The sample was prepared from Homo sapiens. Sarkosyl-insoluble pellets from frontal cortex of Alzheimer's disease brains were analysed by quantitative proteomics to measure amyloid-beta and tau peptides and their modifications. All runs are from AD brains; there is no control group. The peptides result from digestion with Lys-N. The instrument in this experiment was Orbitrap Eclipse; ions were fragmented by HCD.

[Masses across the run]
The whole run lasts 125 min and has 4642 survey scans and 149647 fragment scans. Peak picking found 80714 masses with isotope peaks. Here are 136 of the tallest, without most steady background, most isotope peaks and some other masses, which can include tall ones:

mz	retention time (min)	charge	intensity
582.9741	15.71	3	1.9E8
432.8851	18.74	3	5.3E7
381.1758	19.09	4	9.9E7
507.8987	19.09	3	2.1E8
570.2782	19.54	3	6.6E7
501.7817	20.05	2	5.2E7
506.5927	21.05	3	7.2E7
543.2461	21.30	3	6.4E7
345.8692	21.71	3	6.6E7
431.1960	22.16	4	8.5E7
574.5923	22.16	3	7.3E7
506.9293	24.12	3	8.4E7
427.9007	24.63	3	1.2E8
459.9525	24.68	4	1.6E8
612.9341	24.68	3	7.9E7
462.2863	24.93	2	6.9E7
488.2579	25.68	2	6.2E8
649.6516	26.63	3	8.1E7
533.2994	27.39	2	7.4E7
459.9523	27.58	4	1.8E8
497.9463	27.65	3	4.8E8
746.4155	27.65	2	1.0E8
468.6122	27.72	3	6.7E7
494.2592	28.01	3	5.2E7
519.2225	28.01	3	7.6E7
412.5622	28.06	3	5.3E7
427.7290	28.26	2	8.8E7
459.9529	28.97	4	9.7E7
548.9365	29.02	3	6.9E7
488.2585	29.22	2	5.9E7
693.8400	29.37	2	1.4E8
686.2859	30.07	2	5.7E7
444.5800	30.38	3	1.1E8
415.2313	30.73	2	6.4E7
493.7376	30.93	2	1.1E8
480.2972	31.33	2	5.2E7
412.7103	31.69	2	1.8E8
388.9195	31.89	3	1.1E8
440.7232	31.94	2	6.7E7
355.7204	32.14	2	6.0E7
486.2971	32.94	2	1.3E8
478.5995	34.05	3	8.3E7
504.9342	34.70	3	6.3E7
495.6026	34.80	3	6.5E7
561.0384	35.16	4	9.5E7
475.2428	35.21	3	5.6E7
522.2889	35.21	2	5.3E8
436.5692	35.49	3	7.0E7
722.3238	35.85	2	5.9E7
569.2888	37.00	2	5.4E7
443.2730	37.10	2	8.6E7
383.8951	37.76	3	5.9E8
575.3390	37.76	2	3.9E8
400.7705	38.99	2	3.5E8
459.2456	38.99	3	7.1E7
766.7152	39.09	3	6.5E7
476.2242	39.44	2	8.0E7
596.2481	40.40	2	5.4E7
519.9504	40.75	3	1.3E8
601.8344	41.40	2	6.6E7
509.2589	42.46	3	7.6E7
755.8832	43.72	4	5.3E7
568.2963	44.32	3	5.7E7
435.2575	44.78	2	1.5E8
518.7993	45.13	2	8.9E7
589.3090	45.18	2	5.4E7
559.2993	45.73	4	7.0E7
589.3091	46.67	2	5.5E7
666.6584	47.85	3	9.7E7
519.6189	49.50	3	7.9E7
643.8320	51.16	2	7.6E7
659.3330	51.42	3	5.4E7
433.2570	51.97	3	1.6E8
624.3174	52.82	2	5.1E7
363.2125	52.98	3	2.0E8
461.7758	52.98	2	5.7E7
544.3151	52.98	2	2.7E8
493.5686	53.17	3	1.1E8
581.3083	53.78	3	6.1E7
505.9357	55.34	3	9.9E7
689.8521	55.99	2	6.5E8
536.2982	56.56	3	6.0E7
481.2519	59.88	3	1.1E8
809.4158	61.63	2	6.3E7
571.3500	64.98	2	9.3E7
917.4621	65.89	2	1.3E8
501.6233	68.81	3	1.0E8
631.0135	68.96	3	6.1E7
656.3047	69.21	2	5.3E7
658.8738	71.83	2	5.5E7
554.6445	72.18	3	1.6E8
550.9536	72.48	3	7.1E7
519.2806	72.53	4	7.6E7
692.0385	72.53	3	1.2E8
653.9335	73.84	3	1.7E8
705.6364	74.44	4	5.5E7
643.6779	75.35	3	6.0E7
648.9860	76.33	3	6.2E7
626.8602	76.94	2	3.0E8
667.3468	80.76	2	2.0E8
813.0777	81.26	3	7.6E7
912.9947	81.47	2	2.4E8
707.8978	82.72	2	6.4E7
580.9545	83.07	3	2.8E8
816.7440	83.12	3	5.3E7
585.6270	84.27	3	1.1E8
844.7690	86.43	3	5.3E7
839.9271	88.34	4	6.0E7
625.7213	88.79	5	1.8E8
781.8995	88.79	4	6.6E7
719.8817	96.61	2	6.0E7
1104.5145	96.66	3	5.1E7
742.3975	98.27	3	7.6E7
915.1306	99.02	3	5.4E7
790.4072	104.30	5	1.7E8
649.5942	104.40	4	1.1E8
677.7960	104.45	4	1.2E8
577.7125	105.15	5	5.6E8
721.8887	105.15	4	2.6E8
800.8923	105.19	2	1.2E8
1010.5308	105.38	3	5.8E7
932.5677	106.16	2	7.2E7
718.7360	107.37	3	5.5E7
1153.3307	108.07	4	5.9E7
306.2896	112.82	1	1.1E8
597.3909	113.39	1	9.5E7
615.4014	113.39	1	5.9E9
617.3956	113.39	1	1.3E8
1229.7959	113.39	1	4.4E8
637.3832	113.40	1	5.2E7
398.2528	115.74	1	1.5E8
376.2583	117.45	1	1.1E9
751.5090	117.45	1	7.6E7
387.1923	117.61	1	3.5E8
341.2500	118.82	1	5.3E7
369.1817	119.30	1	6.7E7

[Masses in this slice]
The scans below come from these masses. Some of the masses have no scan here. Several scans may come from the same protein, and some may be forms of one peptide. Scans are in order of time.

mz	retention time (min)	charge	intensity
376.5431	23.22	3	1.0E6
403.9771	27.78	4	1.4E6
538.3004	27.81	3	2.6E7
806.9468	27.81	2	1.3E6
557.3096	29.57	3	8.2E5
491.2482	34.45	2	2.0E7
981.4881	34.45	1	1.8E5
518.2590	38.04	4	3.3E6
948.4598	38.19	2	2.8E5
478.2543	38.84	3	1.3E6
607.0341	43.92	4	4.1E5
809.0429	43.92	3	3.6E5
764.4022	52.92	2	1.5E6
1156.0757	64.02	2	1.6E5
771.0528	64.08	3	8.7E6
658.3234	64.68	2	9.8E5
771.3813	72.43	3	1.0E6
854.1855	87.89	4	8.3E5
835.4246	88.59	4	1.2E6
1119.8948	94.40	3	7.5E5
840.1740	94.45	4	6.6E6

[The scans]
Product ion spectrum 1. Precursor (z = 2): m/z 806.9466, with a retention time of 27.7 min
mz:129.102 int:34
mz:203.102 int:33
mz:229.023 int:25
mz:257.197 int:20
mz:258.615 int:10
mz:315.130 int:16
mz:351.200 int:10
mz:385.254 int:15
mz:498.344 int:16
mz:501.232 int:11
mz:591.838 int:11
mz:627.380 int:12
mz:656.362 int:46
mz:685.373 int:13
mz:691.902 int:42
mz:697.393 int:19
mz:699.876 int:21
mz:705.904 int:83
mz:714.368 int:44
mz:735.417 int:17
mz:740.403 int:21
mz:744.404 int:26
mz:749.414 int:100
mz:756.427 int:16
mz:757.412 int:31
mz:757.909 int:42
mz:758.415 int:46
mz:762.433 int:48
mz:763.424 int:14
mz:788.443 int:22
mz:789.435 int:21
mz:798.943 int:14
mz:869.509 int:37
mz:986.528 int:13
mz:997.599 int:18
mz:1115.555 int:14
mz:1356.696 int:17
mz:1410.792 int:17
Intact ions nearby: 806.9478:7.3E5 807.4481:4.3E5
Fragment assignments: 203.102 -> y2 +SP; 1115.555 -> y10; 1356.696 -> y12 +QI; 257.197 -> b2 +KK; 385.254 -> b3 +Q; 498.344 -> b4 +I; 627.380 -> b5 +E; 756.427 -> b6 +E; 869.509 -> b7 +L; 997.599 -> b8 +K; 591.838 -> b10²⁺ +GQ; 656.362 -> b11²⁺ +E; 1410.792 -> b12 +V; 705.904 -> b12²⁺; 749.414 -> b13²⁺ +S; 697.393 -> b12-NH3²⁺; 740.403 -> b13-H2O²⁺; 315.130 -> int. GQE
Peptide matches:
* KKQIEELKGQEVSP | almost certain, 99%
Protein: Ubiquitin carboxyl-terminal hydrolase isozyme L1 (UCHL1, P09936)

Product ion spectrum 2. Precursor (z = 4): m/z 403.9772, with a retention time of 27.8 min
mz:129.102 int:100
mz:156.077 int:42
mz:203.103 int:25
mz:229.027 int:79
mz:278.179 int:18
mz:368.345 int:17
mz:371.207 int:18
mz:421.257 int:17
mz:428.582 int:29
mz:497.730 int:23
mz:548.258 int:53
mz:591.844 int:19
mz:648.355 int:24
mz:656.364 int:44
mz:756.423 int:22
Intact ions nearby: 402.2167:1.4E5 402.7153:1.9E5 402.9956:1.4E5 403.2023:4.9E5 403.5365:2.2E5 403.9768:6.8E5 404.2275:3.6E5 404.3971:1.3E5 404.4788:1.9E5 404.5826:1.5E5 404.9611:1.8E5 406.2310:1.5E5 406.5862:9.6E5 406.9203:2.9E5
The same neutral mass as scan 1, in a different charge state and at about the same time. Shared peaks include scan 1's b6, b10²⁺, b11²⁺ and y2.
Fragment assignments: 203.103 -> y2 +SP; 129.102 -> b2²⁺ +KK; 756.423 -> b6; 591.844 -> b10²⁺; 656.364 -> b11²⁺ +E
Peptide matches:
* KKQIEELKGQEVSP | highly likely, 90%
Protein: Ubiquitin carboxyl-terminal hydrolase isozyme L1 (UCHL1, P09936)

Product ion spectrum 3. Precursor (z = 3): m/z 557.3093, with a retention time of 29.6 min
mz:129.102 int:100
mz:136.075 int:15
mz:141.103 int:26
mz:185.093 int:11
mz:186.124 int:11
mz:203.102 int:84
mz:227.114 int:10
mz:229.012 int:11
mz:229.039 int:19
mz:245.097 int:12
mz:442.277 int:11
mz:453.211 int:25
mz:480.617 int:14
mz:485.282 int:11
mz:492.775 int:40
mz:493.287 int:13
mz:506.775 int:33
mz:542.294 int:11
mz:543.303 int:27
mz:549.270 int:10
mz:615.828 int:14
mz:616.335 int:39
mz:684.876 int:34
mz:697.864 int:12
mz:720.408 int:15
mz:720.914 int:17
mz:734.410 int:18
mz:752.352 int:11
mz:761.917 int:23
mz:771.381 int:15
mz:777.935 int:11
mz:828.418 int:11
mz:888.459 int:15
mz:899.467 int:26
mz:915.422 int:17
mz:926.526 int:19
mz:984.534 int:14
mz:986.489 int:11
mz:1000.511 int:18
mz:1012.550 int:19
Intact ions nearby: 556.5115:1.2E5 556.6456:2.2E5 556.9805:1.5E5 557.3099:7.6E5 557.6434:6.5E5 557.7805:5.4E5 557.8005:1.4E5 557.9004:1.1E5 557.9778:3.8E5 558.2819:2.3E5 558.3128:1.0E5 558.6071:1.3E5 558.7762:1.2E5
Fragment assignments: 203.102 -> y2 +SP; 442.277 -> b3 +KK[+57.0215]Q; 926.526 -> b7; 684.876 -> b11²⁺; 734.410 -> b12²⁺ +V; 185.093 -> y2-H2O
Peptide matches:
* KK[+57.0215]QIEELKGQEVSP | less likely, 25%
* [+57.0215]-KKQIEELKGQEVSP | less likely, 5%
* K[+57.0215]KQIEELKGQEVSP | less likely, 5%
* none of these | more likely than not, 65%
Protein: Ubiquitin carboxyl-terminal hydrolase isozyme L1 (UCHL1, P09936), if the peptide is right

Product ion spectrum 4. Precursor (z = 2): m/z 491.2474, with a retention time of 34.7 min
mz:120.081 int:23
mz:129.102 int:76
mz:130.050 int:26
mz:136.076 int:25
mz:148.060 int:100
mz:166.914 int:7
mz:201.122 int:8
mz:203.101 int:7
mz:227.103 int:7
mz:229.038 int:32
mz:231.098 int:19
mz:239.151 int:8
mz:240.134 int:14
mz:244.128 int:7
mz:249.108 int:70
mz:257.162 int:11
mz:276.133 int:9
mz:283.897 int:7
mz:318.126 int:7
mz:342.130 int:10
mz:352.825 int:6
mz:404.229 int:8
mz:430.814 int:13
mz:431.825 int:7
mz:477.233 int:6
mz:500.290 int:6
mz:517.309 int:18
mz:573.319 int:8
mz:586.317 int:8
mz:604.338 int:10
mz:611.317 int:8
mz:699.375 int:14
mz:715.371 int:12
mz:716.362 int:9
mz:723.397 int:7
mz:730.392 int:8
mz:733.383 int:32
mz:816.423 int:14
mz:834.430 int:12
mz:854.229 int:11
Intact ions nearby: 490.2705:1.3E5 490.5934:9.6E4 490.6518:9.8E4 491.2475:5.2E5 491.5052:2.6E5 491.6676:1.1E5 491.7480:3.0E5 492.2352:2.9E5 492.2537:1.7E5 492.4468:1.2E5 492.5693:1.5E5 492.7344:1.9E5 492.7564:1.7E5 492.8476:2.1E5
Fragment assignments: 148.060 -> y1 +E; 249.108 -> y2 +T; 257.162 -> b2 +KQ; 404.229 -> b3 +F; 517.309 -> b4 +L; 604.338 -> b5 +S; 733.383 -> b6 +E; 834.430 -> b7 +T; 130.050 -> y1-H2O; 231.098 -> y2-H2O; 239.151 -> b2-H2O; 240.134 -> b2-NH3; 500.290 -> b4-NH3; 715.371 -> b6-H2O; 716.362 -> b6-NH3; 816.423 -> b7-H2O; 201.122 -> int. LS; 276.133 -> int. QF; 318.126 -> int. SET; 477.233 -> int. FLSE; 120.081 -> F immonium
Peptide matches:
* KQFLSETE | almost certain, 99%
Protein: Ubiquitin carboxyl-terminal hydrolase isozyme L1 (UCHL1, P09936)

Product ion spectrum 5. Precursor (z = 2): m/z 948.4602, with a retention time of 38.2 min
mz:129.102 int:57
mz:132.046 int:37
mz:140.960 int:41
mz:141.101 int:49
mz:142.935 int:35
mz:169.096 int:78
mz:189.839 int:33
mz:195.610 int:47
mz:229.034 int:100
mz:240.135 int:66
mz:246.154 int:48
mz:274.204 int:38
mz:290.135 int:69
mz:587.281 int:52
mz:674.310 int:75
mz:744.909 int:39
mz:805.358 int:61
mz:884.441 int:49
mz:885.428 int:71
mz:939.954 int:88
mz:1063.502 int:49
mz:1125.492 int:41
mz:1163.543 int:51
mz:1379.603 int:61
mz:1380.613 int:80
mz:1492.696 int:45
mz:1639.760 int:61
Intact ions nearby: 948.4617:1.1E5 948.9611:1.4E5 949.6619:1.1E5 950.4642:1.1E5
Fragment assignments: 246.154 -> y2 +RA; 587.281 -> y5 +PED; 674.310 -> y6 +S; 805.358 -> y7 +M; 1163.543 -> y10 +TEK; 1379.603 -> y12 +SE; 1492.696 -> y13 +L; 1639.760 -> y14 +F; 240.135 -> b2-NH3; 939.954 -> parent-NH3²⁺; 1380.613 -> y12+i
Peptide matches:
* KQFLSETEKMSPEDRA | almost certain, 99%
Protein: Ubiquitin carboxyl-terminal hydrolase isozyme L1 (UCHL1, P09936)

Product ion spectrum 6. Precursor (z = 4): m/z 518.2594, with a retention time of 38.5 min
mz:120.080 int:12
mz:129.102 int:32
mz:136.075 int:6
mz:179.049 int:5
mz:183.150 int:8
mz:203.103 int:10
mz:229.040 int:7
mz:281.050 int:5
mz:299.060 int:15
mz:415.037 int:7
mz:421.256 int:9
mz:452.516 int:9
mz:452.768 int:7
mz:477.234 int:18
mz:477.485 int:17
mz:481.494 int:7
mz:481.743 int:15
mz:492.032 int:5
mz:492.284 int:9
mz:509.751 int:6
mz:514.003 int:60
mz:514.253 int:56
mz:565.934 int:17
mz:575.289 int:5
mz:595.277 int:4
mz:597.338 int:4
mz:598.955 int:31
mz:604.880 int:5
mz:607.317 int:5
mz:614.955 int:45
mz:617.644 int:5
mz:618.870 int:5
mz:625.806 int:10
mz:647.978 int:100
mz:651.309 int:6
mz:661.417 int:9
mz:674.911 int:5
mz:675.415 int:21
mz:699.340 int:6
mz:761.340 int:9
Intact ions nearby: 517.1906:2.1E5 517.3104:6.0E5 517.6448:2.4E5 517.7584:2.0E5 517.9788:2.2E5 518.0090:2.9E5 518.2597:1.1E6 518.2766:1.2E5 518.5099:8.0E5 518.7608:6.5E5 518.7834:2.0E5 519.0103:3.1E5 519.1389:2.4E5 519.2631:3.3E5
Fragment assignments: 421.256 -> y3 +VRF; 607.317 -> y5 +GE; 575.289 -> y9²⁺; 625.806 -> y10²⁺ +T; 699.340 -> y11²⁺ +F; 614.955 -> y14³⁺ +C[+57.0215]RE; 647.978 -> y15³⁺ +V; 514.003 -> parent-NH3⁴⁺; 120.080 -> F immonium; 514.253 -> parent-NH3⁴⁺+i
Peptide matches:
* KVC[+57.0215]REFTEREQGEVRF | highly likely, 90%
Protein: Ubiquitin carboxyl-terminal hydrolase isozyme L1 (UCHL1, P09936)

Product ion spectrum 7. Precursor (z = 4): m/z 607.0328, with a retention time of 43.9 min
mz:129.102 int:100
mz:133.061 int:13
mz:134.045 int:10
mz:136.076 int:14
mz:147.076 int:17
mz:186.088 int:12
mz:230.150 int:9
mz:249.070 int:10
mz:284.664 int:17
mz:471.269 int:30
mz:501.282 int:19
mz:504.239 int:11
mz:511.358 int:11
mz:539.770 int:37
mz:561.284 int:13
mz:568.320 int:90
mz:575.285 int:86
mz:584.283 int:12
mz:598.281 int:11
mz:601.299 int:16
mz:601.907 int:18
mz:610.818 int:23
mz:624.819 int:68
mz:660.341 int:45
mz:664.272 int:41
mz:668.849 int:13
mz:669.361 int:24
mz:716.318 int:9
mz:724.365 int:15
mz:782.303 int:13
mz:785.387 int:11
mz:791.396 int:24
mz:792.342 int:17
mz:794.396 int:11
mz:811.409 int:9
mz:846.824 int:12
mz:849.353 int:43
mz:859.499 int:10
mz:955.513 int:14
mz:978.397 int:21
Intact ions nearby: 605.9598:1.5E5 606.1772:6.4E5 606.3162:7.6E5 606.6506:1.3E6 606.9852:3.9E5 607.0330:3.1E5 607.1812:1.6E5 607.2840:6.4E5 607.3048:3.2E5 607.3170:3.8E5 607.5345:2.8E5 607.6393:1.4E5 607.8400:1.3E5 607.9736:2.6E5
Fragment assignments: 134.045 -> y1 +D; 249.070 -> y2 +D; 504.239 -> y4 +RV; 664.272 -> y5 +C[+57.0215]; 792.342 -> y6 +Q; 849.353 -> y7 +G; 978.397 -> y8 +E; 539.770 -> b10²⁺; 575.285 -> b11²⁺ +A; 624.819 -> b12²⁺ +V; 660.341 -> b13²⁺ +A; 724.365 -> b14²⁺ +Q; 186.088 -> int. GQ
Peptide matches:
* KNEAIQAAHDAVAQEGQC[+57.0215]RVDD | almost certain, 99%
Protein: Ubiquitin carboxyl-terminal hydrolase isozyme L1 (UCHL1, P09936)

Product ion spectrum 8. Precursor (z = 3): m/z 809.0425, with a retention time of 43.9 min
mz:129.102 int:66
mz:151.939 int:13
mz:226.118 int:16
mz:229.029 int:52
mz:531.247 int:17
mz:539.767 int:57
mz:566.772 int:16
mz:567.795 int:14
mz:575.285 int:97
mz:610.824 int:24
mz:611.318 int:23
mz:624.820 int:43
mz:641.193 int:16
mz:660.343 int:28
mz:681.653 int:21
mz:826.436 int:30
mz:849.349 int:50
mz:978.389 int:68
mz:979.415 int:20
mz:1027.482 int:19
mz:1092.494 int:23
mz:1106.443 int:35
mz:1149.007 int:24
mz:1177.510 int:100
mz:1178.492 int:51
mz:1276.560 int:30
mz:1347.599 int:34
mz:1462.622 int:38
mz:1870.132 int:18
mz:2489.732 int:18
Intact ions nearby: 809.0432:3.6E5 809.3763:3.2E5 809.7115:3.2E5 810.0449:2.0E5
The same neutral mass as scan 7, in a different charge state and at about the same time. The peaks in common include that scan's b10²⁺, b11²⁺, b12²⁺, b13²⁺, y7 and y8.
Fragment assignments: 849.349 -> y7; 978.389 -> y8 +E; 1106.443 -> y9 +Q; 1177.510 -> y10 +A; 1276.560 -> y11 +V; 1347.599 -> y12 +A; 1462.622 -> y13 +D; 1027.482 -> y19²⁺; 1149.007 -> y21²⁺ +NE; 826.436 -> b8; 539.767 -> b10²⁺ +HD; 575.285 -> b11²⁺ +A; 624.820 -> b12²⁺ +V; 660.343 -> b13²⁺ +A; 226.118 -> b2-NH3; 531.247 -> b10-NH3²⁺; 566.772 -> b11-NH3²⁺
Peptide matches:
* KNEAIQAAHDAVAQEGQC[+57.0215]RVDD | highly likely, 90%
Protein: Ubiquitin carboxyl-terminal hydrolase isozyme L1 (UCHL1, P09936)

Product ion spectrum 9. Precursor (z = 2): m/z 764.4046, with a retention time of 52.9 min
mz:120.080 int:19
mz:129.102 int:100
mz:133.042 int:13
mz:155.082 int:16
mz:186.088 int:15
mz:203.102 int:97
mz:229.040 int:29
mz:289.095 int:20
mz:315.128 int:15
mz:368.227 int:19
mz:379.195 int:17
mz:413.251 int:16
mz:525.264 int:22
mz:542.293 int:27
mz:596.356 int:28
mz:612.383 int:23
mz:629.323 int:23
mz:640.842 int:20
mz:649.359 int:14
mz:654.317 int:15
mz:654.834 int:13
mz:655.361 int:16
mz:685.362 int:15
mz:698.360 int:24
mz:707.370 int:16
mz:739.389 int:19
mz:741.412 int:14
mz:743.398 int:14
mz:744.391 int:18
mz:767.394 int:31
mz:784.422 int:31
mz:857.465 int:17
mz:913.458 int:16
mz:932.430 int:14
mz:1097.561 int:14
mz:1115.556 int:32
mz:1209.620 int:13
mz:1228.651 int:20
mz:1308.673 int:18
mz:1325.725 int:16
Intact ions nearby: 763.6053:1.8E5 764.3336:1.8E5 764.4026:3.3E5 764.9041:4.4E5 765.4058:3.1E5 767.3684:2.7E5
Fragment assignments: 203.102 -> y2 +SP; 744.391 -> y7; 857.465 -> y8 +L; 1115.556 -> y10 +EE; 1228.651 -> y11 +I; 413.251 -> b3 +[+43.0058]-KQI; 542.293 -> b4 +E; 784.422 -> b6 +EL; 1325.725 -> b11; 1097.561 -> y10-H2O; 525.264 -> b4-NH3; 654.317 -> b5-NH3; 767.394 -> b6-NH3; 1209.620 -> b10-NH3; 1308.673 -> b11-NH3; 654.834 -> b11-NH3²⁺; 698.360 -> b12-NH3²⁺; 186.088 -> int. GQ; 315.128 -> int. GQE
Peptide matches:
* [+43.0058]-KQIEELKGQEVSP | about even, 40%
* K[+43.0058]QIEELKGQEVSP | less likely, 35%
* none of these | less likely, 25%
Protein: Ubiquitin carboxyl-terminal hydrolase isozyme L1 (UCHL1, P09936), if the peptide is right

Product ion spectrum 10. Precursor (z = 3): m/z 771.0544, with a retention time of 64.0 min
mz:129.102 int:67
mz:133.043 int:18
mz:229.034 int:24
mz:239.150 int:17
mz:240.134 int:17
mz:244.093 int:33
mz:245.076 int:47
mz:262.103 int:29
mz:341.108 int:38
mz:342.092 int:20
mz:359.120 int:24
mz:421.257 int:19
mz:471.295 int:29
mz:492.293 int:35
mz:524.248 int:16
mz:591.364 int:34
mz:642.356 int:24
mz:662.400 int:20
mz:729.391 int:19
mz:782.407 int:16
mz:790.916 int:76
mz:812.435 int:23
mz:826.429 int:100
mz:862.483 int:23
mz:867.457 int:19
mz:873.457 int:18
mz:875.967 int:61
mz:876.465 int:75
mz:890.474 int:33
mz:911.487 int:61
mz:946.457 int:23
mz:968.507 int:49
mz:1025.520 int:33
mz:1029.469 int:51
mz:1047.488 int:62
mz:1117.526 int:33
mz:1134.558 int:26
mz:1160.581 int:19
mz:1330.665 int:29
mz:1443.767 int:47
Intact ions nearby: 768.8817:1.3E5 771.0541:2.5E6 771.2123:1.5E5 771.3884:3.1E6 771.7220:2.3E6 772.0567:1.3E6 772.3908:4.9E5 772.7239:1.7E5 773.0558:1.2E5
Fragment assignments: 262.103 -> y2 +QD; 471.295 -> b4; 642.356 -> b6 +GN; 729.391 -> b7 +S; 946.457 -> b9 +C[+57.0215]G; 1047.488 -> b10 +T; 524.248 -> b10²⁺; 1160.581 -> b11 +I; 1330.665 -> b13 +GL; 1443.767 -> b14 +I; 790.916 -> b15²⁺ +H; 826.429 -> b16²⁺ +A; 875.967 -> b17²⁺ +V; 911.487 -> b18²⁺ +A; 968.507 -> b19²⁺ +N; 1025.520 -> b20²⁺ +N; 244.093 -> y2-H2O; 245.076 -> y2-NH3; 359.120 -> y3-NH3; 1134.558 -> y11-NH3; 239.150 -> b2-H2O; 240.134 -> b2-NH3; 1029.469 -> b10-H2O; 782.407 -> b15-NH3²⁺; 867.457 -> b17-NH3²⁺; 421.257 -> int. GLIH; 133.043 -> C(cam) immonium; 876.465 -> b17²⁺+i
Peptide matches:
* KQTIGNSC[+57.0215]GTIGLIHAVANNQD | almost certain, 99%
Protein: Ubiquitin carboxyl-terminal hydrolase isozyme L1 (UCHL1, P09936)

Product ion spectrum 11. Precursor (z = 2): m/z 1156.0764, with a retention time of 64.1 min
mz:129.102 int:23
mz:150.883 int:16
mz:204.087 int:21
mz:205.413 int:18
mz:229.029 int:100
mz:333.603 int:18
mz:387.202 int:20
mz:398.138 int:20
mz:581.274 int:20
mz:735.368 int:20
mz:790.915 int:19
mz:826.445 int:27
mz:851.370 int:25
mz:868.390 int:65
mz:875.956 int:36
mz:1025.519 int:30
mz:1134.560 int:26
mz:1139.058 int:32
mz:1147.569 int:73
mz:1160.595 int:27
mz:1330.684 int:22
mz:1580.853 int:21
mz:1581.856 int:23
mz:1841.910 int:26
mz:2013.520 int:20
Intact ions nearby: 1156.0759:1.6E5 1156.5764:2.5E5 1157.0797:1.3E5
The same neutral mass as scan 10, in a different charge state and at about the same time. Recurring here: scan 10's b11, b13, b15²⁺, b16²⁺, b17²⁺ and b20²⁺.
Fragment assignments: 868.390 -> y8; 1160.595 -> b11; 1330.684 -> b13 +GL; 1580.853 -> b15 +IH; 790.915 -> b15²⁺; 826.445 -> b16²⁺ +A; 875.956 -> b17²⁺ +V; 1025.519 -> b20²⁺ +ANN; 851.370 -> y8-NH3; 1134.560 -> y11-NH3; 1147.569 -> parent-NH3²⁺; 1581.856 -> b15+i
Peptide matches:
* KQTIGNSC[+57.0215]GTIGLIHAVANNQD | highly likely, 90%
Protein: Ubiquitin carboxyl-terminal hydrolase isozyme L1 (UCHL1, P09936)

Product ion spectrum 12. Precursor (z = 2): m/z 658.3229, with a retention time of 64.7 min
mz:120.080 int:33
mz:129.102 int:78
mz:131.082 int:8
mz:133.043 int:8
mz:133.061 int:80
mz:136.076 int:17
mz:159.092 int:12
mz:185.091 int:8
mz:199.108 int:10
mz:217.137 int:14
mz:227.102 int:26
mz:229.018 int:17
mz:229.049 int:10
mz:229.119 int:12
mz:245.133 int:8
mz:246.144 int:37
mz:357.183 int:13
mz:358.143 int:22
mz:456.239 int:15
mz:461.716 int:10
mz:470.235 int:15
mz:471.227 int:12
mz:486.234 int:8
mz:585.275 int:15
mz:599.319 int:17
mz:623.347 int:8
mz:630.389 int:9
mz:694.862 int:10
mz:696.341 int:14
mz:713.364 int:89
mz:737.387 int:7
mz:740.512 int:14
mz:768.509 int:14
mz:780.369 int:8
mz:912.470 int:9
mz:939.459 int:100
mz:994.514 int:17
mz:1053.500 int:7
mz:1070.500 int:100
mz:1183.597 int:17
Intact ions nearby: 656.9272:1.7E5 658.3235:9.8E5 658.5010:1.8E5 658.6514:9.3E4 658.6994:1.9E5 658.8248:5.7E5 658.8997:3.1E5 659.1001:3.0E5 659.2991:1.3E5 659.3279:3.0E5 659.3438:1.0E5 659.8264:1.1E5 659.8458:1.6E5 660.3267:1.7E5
Fragment assignments: 133.061 -> y1 +N; 246.144 -> y2 +L; 486.234 -> b4; 599.319 -> b5 +I; 713.364 -> b6 +N; 357.183 -> b6²⁺; 939.459 -> b8 +PE; 470.235 -> b8²⁺; 1070.500 -> b9 +M; 1183.597 -> b10 +L; 229.119 -> y2-NH3; 585.275 -> y5-H2O; 696.341 -> b6-NH3; 461.716 -> b8-NH3²⁺; 199.108 -> int. PE-CO; 217.137 -> int. ML-CO; 227.102 -> int. PE; 245.133 -> int. ML; 358.143 -> int. PME; 471.227 -> int. PMEI
Peptide matches:
* KPMEINPEMLN | almost certain, 99%
Protein: Ubiquitin carboxyl-terminal hydrolase isozyme L1 (UCHL1, P09936)

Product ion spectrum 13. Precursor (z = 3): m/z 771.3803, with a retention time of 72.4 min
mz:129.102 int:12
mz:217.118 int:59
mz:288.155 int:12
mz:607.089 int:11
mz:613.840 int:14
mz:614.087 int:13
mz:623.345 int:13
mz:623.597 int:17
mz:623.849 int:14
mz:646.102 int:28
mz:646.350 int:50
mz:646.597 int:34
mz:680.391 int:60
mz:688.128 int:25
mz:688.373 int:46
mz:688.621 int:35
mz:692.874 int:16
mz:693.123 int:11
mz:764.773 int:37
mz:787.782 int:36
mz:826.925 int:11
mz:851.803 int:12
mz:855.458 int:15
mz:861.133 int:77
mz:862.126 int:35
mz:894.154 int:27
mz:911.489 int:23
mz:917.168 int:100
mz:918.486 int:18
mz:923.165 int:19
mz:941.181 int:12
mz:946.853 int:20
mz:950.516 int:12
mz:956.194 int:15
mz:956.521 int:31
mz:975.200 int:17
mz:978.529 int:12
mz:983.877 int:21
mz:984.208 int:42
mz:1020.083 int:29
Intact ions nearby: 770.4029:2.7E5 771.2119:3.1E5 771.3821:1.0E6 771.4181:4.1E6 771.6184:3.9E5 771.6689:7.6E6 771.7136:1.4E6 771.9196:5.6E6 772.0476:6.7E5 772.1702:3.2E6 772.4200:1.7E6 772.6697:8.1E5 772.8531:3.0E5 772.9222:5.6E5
Fragment assignments: none
Peptide matches: no confident match

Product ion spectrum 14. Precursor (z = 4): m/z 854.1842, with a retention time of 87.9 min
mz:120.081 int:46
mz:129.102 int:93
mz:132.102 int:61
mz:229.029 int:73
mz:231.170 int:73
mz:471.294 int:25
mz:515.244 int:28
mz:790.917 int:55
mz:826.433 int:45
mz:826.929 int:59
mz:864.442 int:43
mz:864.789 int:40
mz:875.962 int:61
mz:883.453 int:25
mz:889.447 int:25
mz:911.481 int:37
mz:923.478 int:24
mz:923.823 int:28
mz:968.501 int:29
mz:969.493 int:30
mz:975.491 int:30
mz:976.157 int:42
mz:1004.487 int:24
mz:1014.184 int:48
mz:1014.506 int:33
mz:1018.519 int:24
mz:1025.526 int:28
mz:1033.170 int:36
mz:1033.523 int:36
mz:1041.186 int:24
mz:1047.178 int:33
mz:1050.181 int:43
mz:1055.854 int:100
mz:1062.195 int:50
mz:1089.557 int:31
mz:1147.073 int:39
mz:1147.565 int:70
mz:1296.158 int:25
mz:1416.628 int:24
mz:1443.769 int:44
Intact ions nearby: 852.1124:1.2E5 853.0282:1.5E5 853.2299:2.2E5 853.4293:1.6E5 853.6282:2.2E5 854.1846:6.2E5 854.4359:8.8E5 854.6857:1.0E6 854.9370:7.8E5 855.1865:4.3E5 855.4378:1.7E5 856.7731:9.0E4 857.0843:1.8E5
Fragment assignments: 132.102 -> y1 +L; 231.170 -> y2 +V; 471.294 -> b4; 1443.769 -> b14; 790.917 -> b15²⁺ +H; 826.433 -> b16²⁺ +A; 875.962 -> b17²⁺ +V; 911.481 -> b18²⁺ +A; 968.501 -> b19²⁺ +N; 1025.526 -> b20²⁺ +N; 1089.557 -> b21²⁺ +Q; 1147.073 -> b22²⁺ +D; 1296.158 -> b25²⁺ +KLG; 864.442 -> b25³⁺; 975.491 -> y9-H2O; 1033.523 -> y19-H2O²⁺; 120.081 -> b2-H2O²⁺; 515.244 -> b10-H2O²⁺; 826.929 -> b16²⁺+i; 1147.565 -> b22²⁺+i
Peptide matches:
* KQTIGNSC[+57.0215]GTIGLIHAVANNQDKLGFED[+57.0215]GSVL | less likely, 15%
* KQTIGNSC[+57.0215]GTIGLIHAVANNQDKLGFE[+57.0215]DGSVL | less likely, 10%
* KQTIGNSC[+57.0215]GTIGLIHAVANNQDK[+57.0215]LGFEDGSVL | less likely, 10%
* none of these | more likely than not, 65%
Protein: Ubiquitin carboxyl-terminal hydrolase isozyme L1 (UCHL1, P09936), if the peptide is right

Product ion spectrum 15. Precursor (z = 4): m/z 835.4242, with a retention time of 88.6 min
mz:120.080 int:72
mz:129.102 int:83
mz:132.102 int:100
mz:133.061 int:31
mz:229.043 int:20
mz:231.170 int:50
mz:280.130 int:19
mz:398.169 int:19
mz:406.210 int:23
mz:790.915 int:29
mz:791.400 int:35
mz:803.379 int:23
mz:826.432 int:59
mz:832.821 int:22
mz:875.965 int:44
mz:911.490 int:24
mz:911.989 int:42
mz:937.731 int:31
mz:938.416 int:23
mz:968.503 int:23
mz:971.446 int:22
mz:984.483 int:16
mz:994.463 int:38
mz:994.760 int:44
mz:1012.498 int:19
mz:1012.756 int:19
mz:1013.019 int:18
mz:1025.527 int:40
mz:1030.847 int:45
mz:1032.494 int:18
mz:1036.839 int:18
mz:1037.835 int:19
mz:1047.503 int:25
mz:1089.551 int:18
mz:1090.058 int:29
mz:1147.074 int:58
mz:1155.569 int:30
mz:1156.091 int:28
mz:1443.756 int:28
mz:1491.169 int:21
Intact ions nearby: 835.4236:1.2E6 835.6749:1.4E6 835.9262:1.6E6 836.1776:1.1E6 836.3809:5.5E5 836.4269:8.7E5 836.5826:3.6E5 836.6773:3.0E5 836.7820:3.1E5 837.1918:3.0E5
Fragment assignments: 132.102 -> y1 +L; 231.170 -> y2 +V; 1090.058 -> y21²⁺; 1443.756 -> b14; 790.915 -> b15²⁺ +H; 826.432 -> b16²⁺ +A; 875.965 -> b17²⁺ +V; 911.490 -> b18²⁺ +A; 968.503 -> b19²⁺ +N; 1025.527 -> b20²⁺ +N; 1089.551 -> b21²⁺ +Q; 1147.074 -> b22²⁺ +D; 1036.839 -> b30³⁺; 120.080 -> b2-H2O²⁺; 911.989 -> b18²⁺+i
Peptide matches:
* KQTIGNSC[+57.0215]GTIGLIHAVANNQDKLGFEDGS[-18.0106]VL | less likely, 15%
* KQTIGNSC[+57.0215]GTIGLIHAVANNQDKLGFE[-18.0106]DGSVL | less likely, 15%
* KQTIGNSC[+57.0215]GTIGLIHAVANNQDKLGFED[-18.0106]GSVL | less likely, 5%
* none of these | more likely than not, 65%
Protein: Ubiquitin carboxyl-terminal hydrolase isozyme L1 (UCHL1, P09936), if the peptide is right

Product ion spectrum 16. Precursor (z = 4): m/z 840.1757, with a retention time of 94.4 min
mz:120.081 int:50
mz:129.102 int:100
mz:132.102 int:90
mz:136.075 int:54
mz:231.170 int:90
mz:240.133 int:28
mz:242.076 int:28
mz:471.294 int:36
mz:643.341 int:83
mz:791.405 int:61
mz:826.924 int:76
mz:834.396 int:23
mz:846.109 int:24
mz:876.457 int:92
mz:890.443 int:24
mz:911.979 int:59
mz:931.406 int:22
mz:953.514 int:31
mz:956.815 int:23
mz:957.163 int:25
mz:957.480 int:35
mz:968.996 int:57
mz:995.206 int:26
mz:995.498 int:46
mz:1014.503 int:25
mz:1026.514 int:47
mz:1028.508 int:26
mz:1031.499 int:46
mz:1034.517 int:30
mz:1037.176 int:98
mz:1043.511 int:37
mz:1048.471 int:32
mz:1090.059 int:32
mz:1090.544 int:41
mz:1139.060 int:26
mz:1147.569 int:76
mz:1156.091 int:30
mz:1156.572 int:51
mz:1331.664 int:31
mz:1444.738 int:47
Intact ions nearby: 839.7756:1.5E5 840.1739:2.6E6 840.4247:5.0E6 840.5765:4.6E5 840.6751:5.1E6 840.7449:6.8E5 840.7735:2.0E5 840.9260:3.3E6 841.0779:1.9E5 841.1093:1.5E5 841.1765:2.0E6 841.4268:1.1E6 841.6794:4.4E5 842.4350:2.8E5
Fragment assignments: 132.102 -> y1 +L; 231.170 -> y2 +V; 957.480 -> y18²⁺; 1034.517 -> y30³⁺; 471.294 -> b4; 643.341 -> b6 +GN[+0.9840]; 1048.471 -> b10; 1331.664 -> b13 +IGL; 1444.738 -> b14 +I; 791.405 -> b15²⁺ +H; 826.924 -> b16²⁺ +A; 876.457 -> b17²⁺ +V; 911.979 -> b18²⁺ +A; 968.996 -> b19²⁺ +N; 1090.059 -> b21²⁺ +NQ; 1147.569 -> b22²⁺ +D; 956.815 -> b27³⁺; 1090.544 -> y21-NH3²⁺; 240.133 -> b2-NH3; 120.081 -> b2-H2O²⁺; 1139.060 -> b22-NH3²⁺
Peptide matches:
* KQTIGN[+0.9840]SC[+57.0215]GTIGLIHAVANNQDKLGFEDGSVL | highly likely, 95%
Protein: Ubiquitin carboxyl-terminal hydrolase isozyme L1 (UCHL1, P09936)

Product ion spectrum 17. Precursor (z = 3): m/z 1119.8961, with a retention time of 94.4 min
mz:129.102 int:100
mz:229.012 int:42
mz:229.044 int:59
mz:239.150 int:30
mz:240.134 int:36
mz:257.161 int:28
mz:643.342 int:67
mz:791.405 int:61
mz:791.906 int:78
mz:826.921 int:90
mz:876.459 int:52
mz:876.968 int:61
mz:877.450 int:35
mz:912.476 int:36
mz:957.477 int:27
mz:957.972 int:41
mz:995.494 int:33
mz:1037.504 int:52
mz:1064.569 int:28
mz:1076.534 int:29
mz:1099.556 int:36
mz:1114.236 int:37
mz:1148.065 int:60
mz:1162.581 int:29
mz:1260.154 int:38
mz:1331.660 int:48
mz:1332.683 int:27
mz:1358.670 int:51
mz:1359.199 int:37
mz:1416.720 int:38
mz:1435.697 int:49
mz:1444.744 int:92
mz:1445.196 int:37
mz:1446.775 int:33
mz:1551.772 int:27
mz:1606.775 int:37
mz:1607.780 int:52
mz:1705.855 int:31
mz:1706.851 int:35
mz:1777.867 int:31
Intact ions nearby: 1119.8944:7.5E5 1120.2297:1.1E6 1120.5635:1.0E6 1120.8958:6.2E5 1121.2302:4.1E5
The same neutral mass as scan 16, at another charge and at about the same time. The peaks in common include that scan's b6, b13, b14, b15²⁺, b16²⁺, b17²⁺ and y18²⁺.
Fragment assignments: 1064.569 -> y10; 1606.775 -> y15; 1705.855 -> y16 +V; 957.477 -> y18²⁺ +HA; 257.161 -> b2 +KQ; 643.342 -> b6; 1331.660 -> b13; 1444.744 -> b14 +I; 791.405 -> b15²⁺ +H; 826.921 -> b16²⁺ +A; 876.459 -> b17²⁺ +V; 1162.581 -> y11-NH3; 1435.697 -> y28-NH3²⁺; 239.150 -> b2-H2O; 240.134 -> b2-NH3; 1114.236 -> parent-NH3³⁺; 791.906 -> b15²⁺+i; 876.968 -> b17²⁺+i; 957.972 -> y18²⁺+i; 1607.780 -> y15+i; 1706.851 -> y16+i
Peptide matches:
* KQTIGN[+0.9840]SC[+57.0215]GTIGLIHAVANNQDKLGFEDGSVL | more likely than not, 80%
* none of these | less likely, 20%
Protein: Ubiquitin carboxyl-terminal hydrolase isozyme L1 (UCHL1, P09936), if the peptide is right

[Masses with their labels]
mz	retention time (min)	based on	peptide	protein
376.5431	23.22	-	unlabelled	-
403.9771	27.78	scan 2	KKQIEELKGQEVSP	UCHL1
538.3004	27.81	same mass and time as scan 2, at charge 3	KKQIEELKGQEVSP	UCHL1
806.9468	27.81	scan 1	KKQIEELKGQEVSP	UCHL1
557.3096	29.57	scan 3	KK[+57.0215]QIEELKGQEVSP (only a guess)	UCHL1, if the peptide is right
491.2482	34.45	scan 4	KQFLSETE	UCHL1
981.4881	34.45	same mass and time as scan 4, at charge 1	KQFLSETE	UCHL1
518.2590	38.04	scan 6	KVC[+57.0215]REFTEREQGEVRF	UCHL1
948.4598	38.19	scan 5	KQFLSETEKMSPEDRA	UCHL1
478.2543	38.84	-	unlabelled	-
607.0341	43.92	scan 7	KNEAIQAAHDAVAQEGQC[+57.0215]RVDD	UCHL1
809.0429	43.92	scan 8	KNEAIQAAHDAVAQEGQC[+57.0215]RVDD	UCHL1
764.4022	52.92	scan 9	[+43.0058]-KQIEELKGQEVSP (only a guess)	UCHL1, if the peptide is right
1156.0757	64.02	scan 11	KQTIGNSC[+57.0215]GTIGLIHAVANNQD	UCHL1
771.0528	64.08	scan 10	KQTIGNSC[+57.0215]GTIGLIHAVANNQD	UCHL1
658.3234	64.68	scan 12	KPMEINPEMLN	UCHL1
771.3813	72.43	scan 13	unlabelled	-
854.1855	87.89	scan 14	KQTIGNSC[+57.0215]GTIGLIHAVANNQDKLGFED[+57.0215]GSVL (only a guess)	UCHL1, if the peptide is right
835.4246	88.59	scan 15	KQTIGNSC[+57.0215]GTIGLIHAVANNQDKLGFEDGS[-18.0106]VL (only a guess)	UCHL1, if the peptide is right
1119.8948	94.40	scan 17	KQTIGN[+0.9840]SC[+57.0215]GTIGLIHAVANNQDKLGFEDGSVL (uncertain)	UCHL1, if the peptide is right
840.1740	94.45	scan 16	KQTIGN[+0.9840]SC[+57.0215]GTIGLIHAVANNQDKLGFEDGSVL	UCHL1

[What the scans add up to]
- Scans 1, 2, 4, 5, 6, 7, 8, 10, 11, 12 and 16: 8 peptides of Ubiquitin carboxyl-terminal hydrolase isozyme L1 (UCHL1, P09936). These scans cover residues 4-14, 64-77, 83-130, 135-156 and 199-214 of its 223 residues. Scans 3, 9, 14, 15 and 17 may belong here too.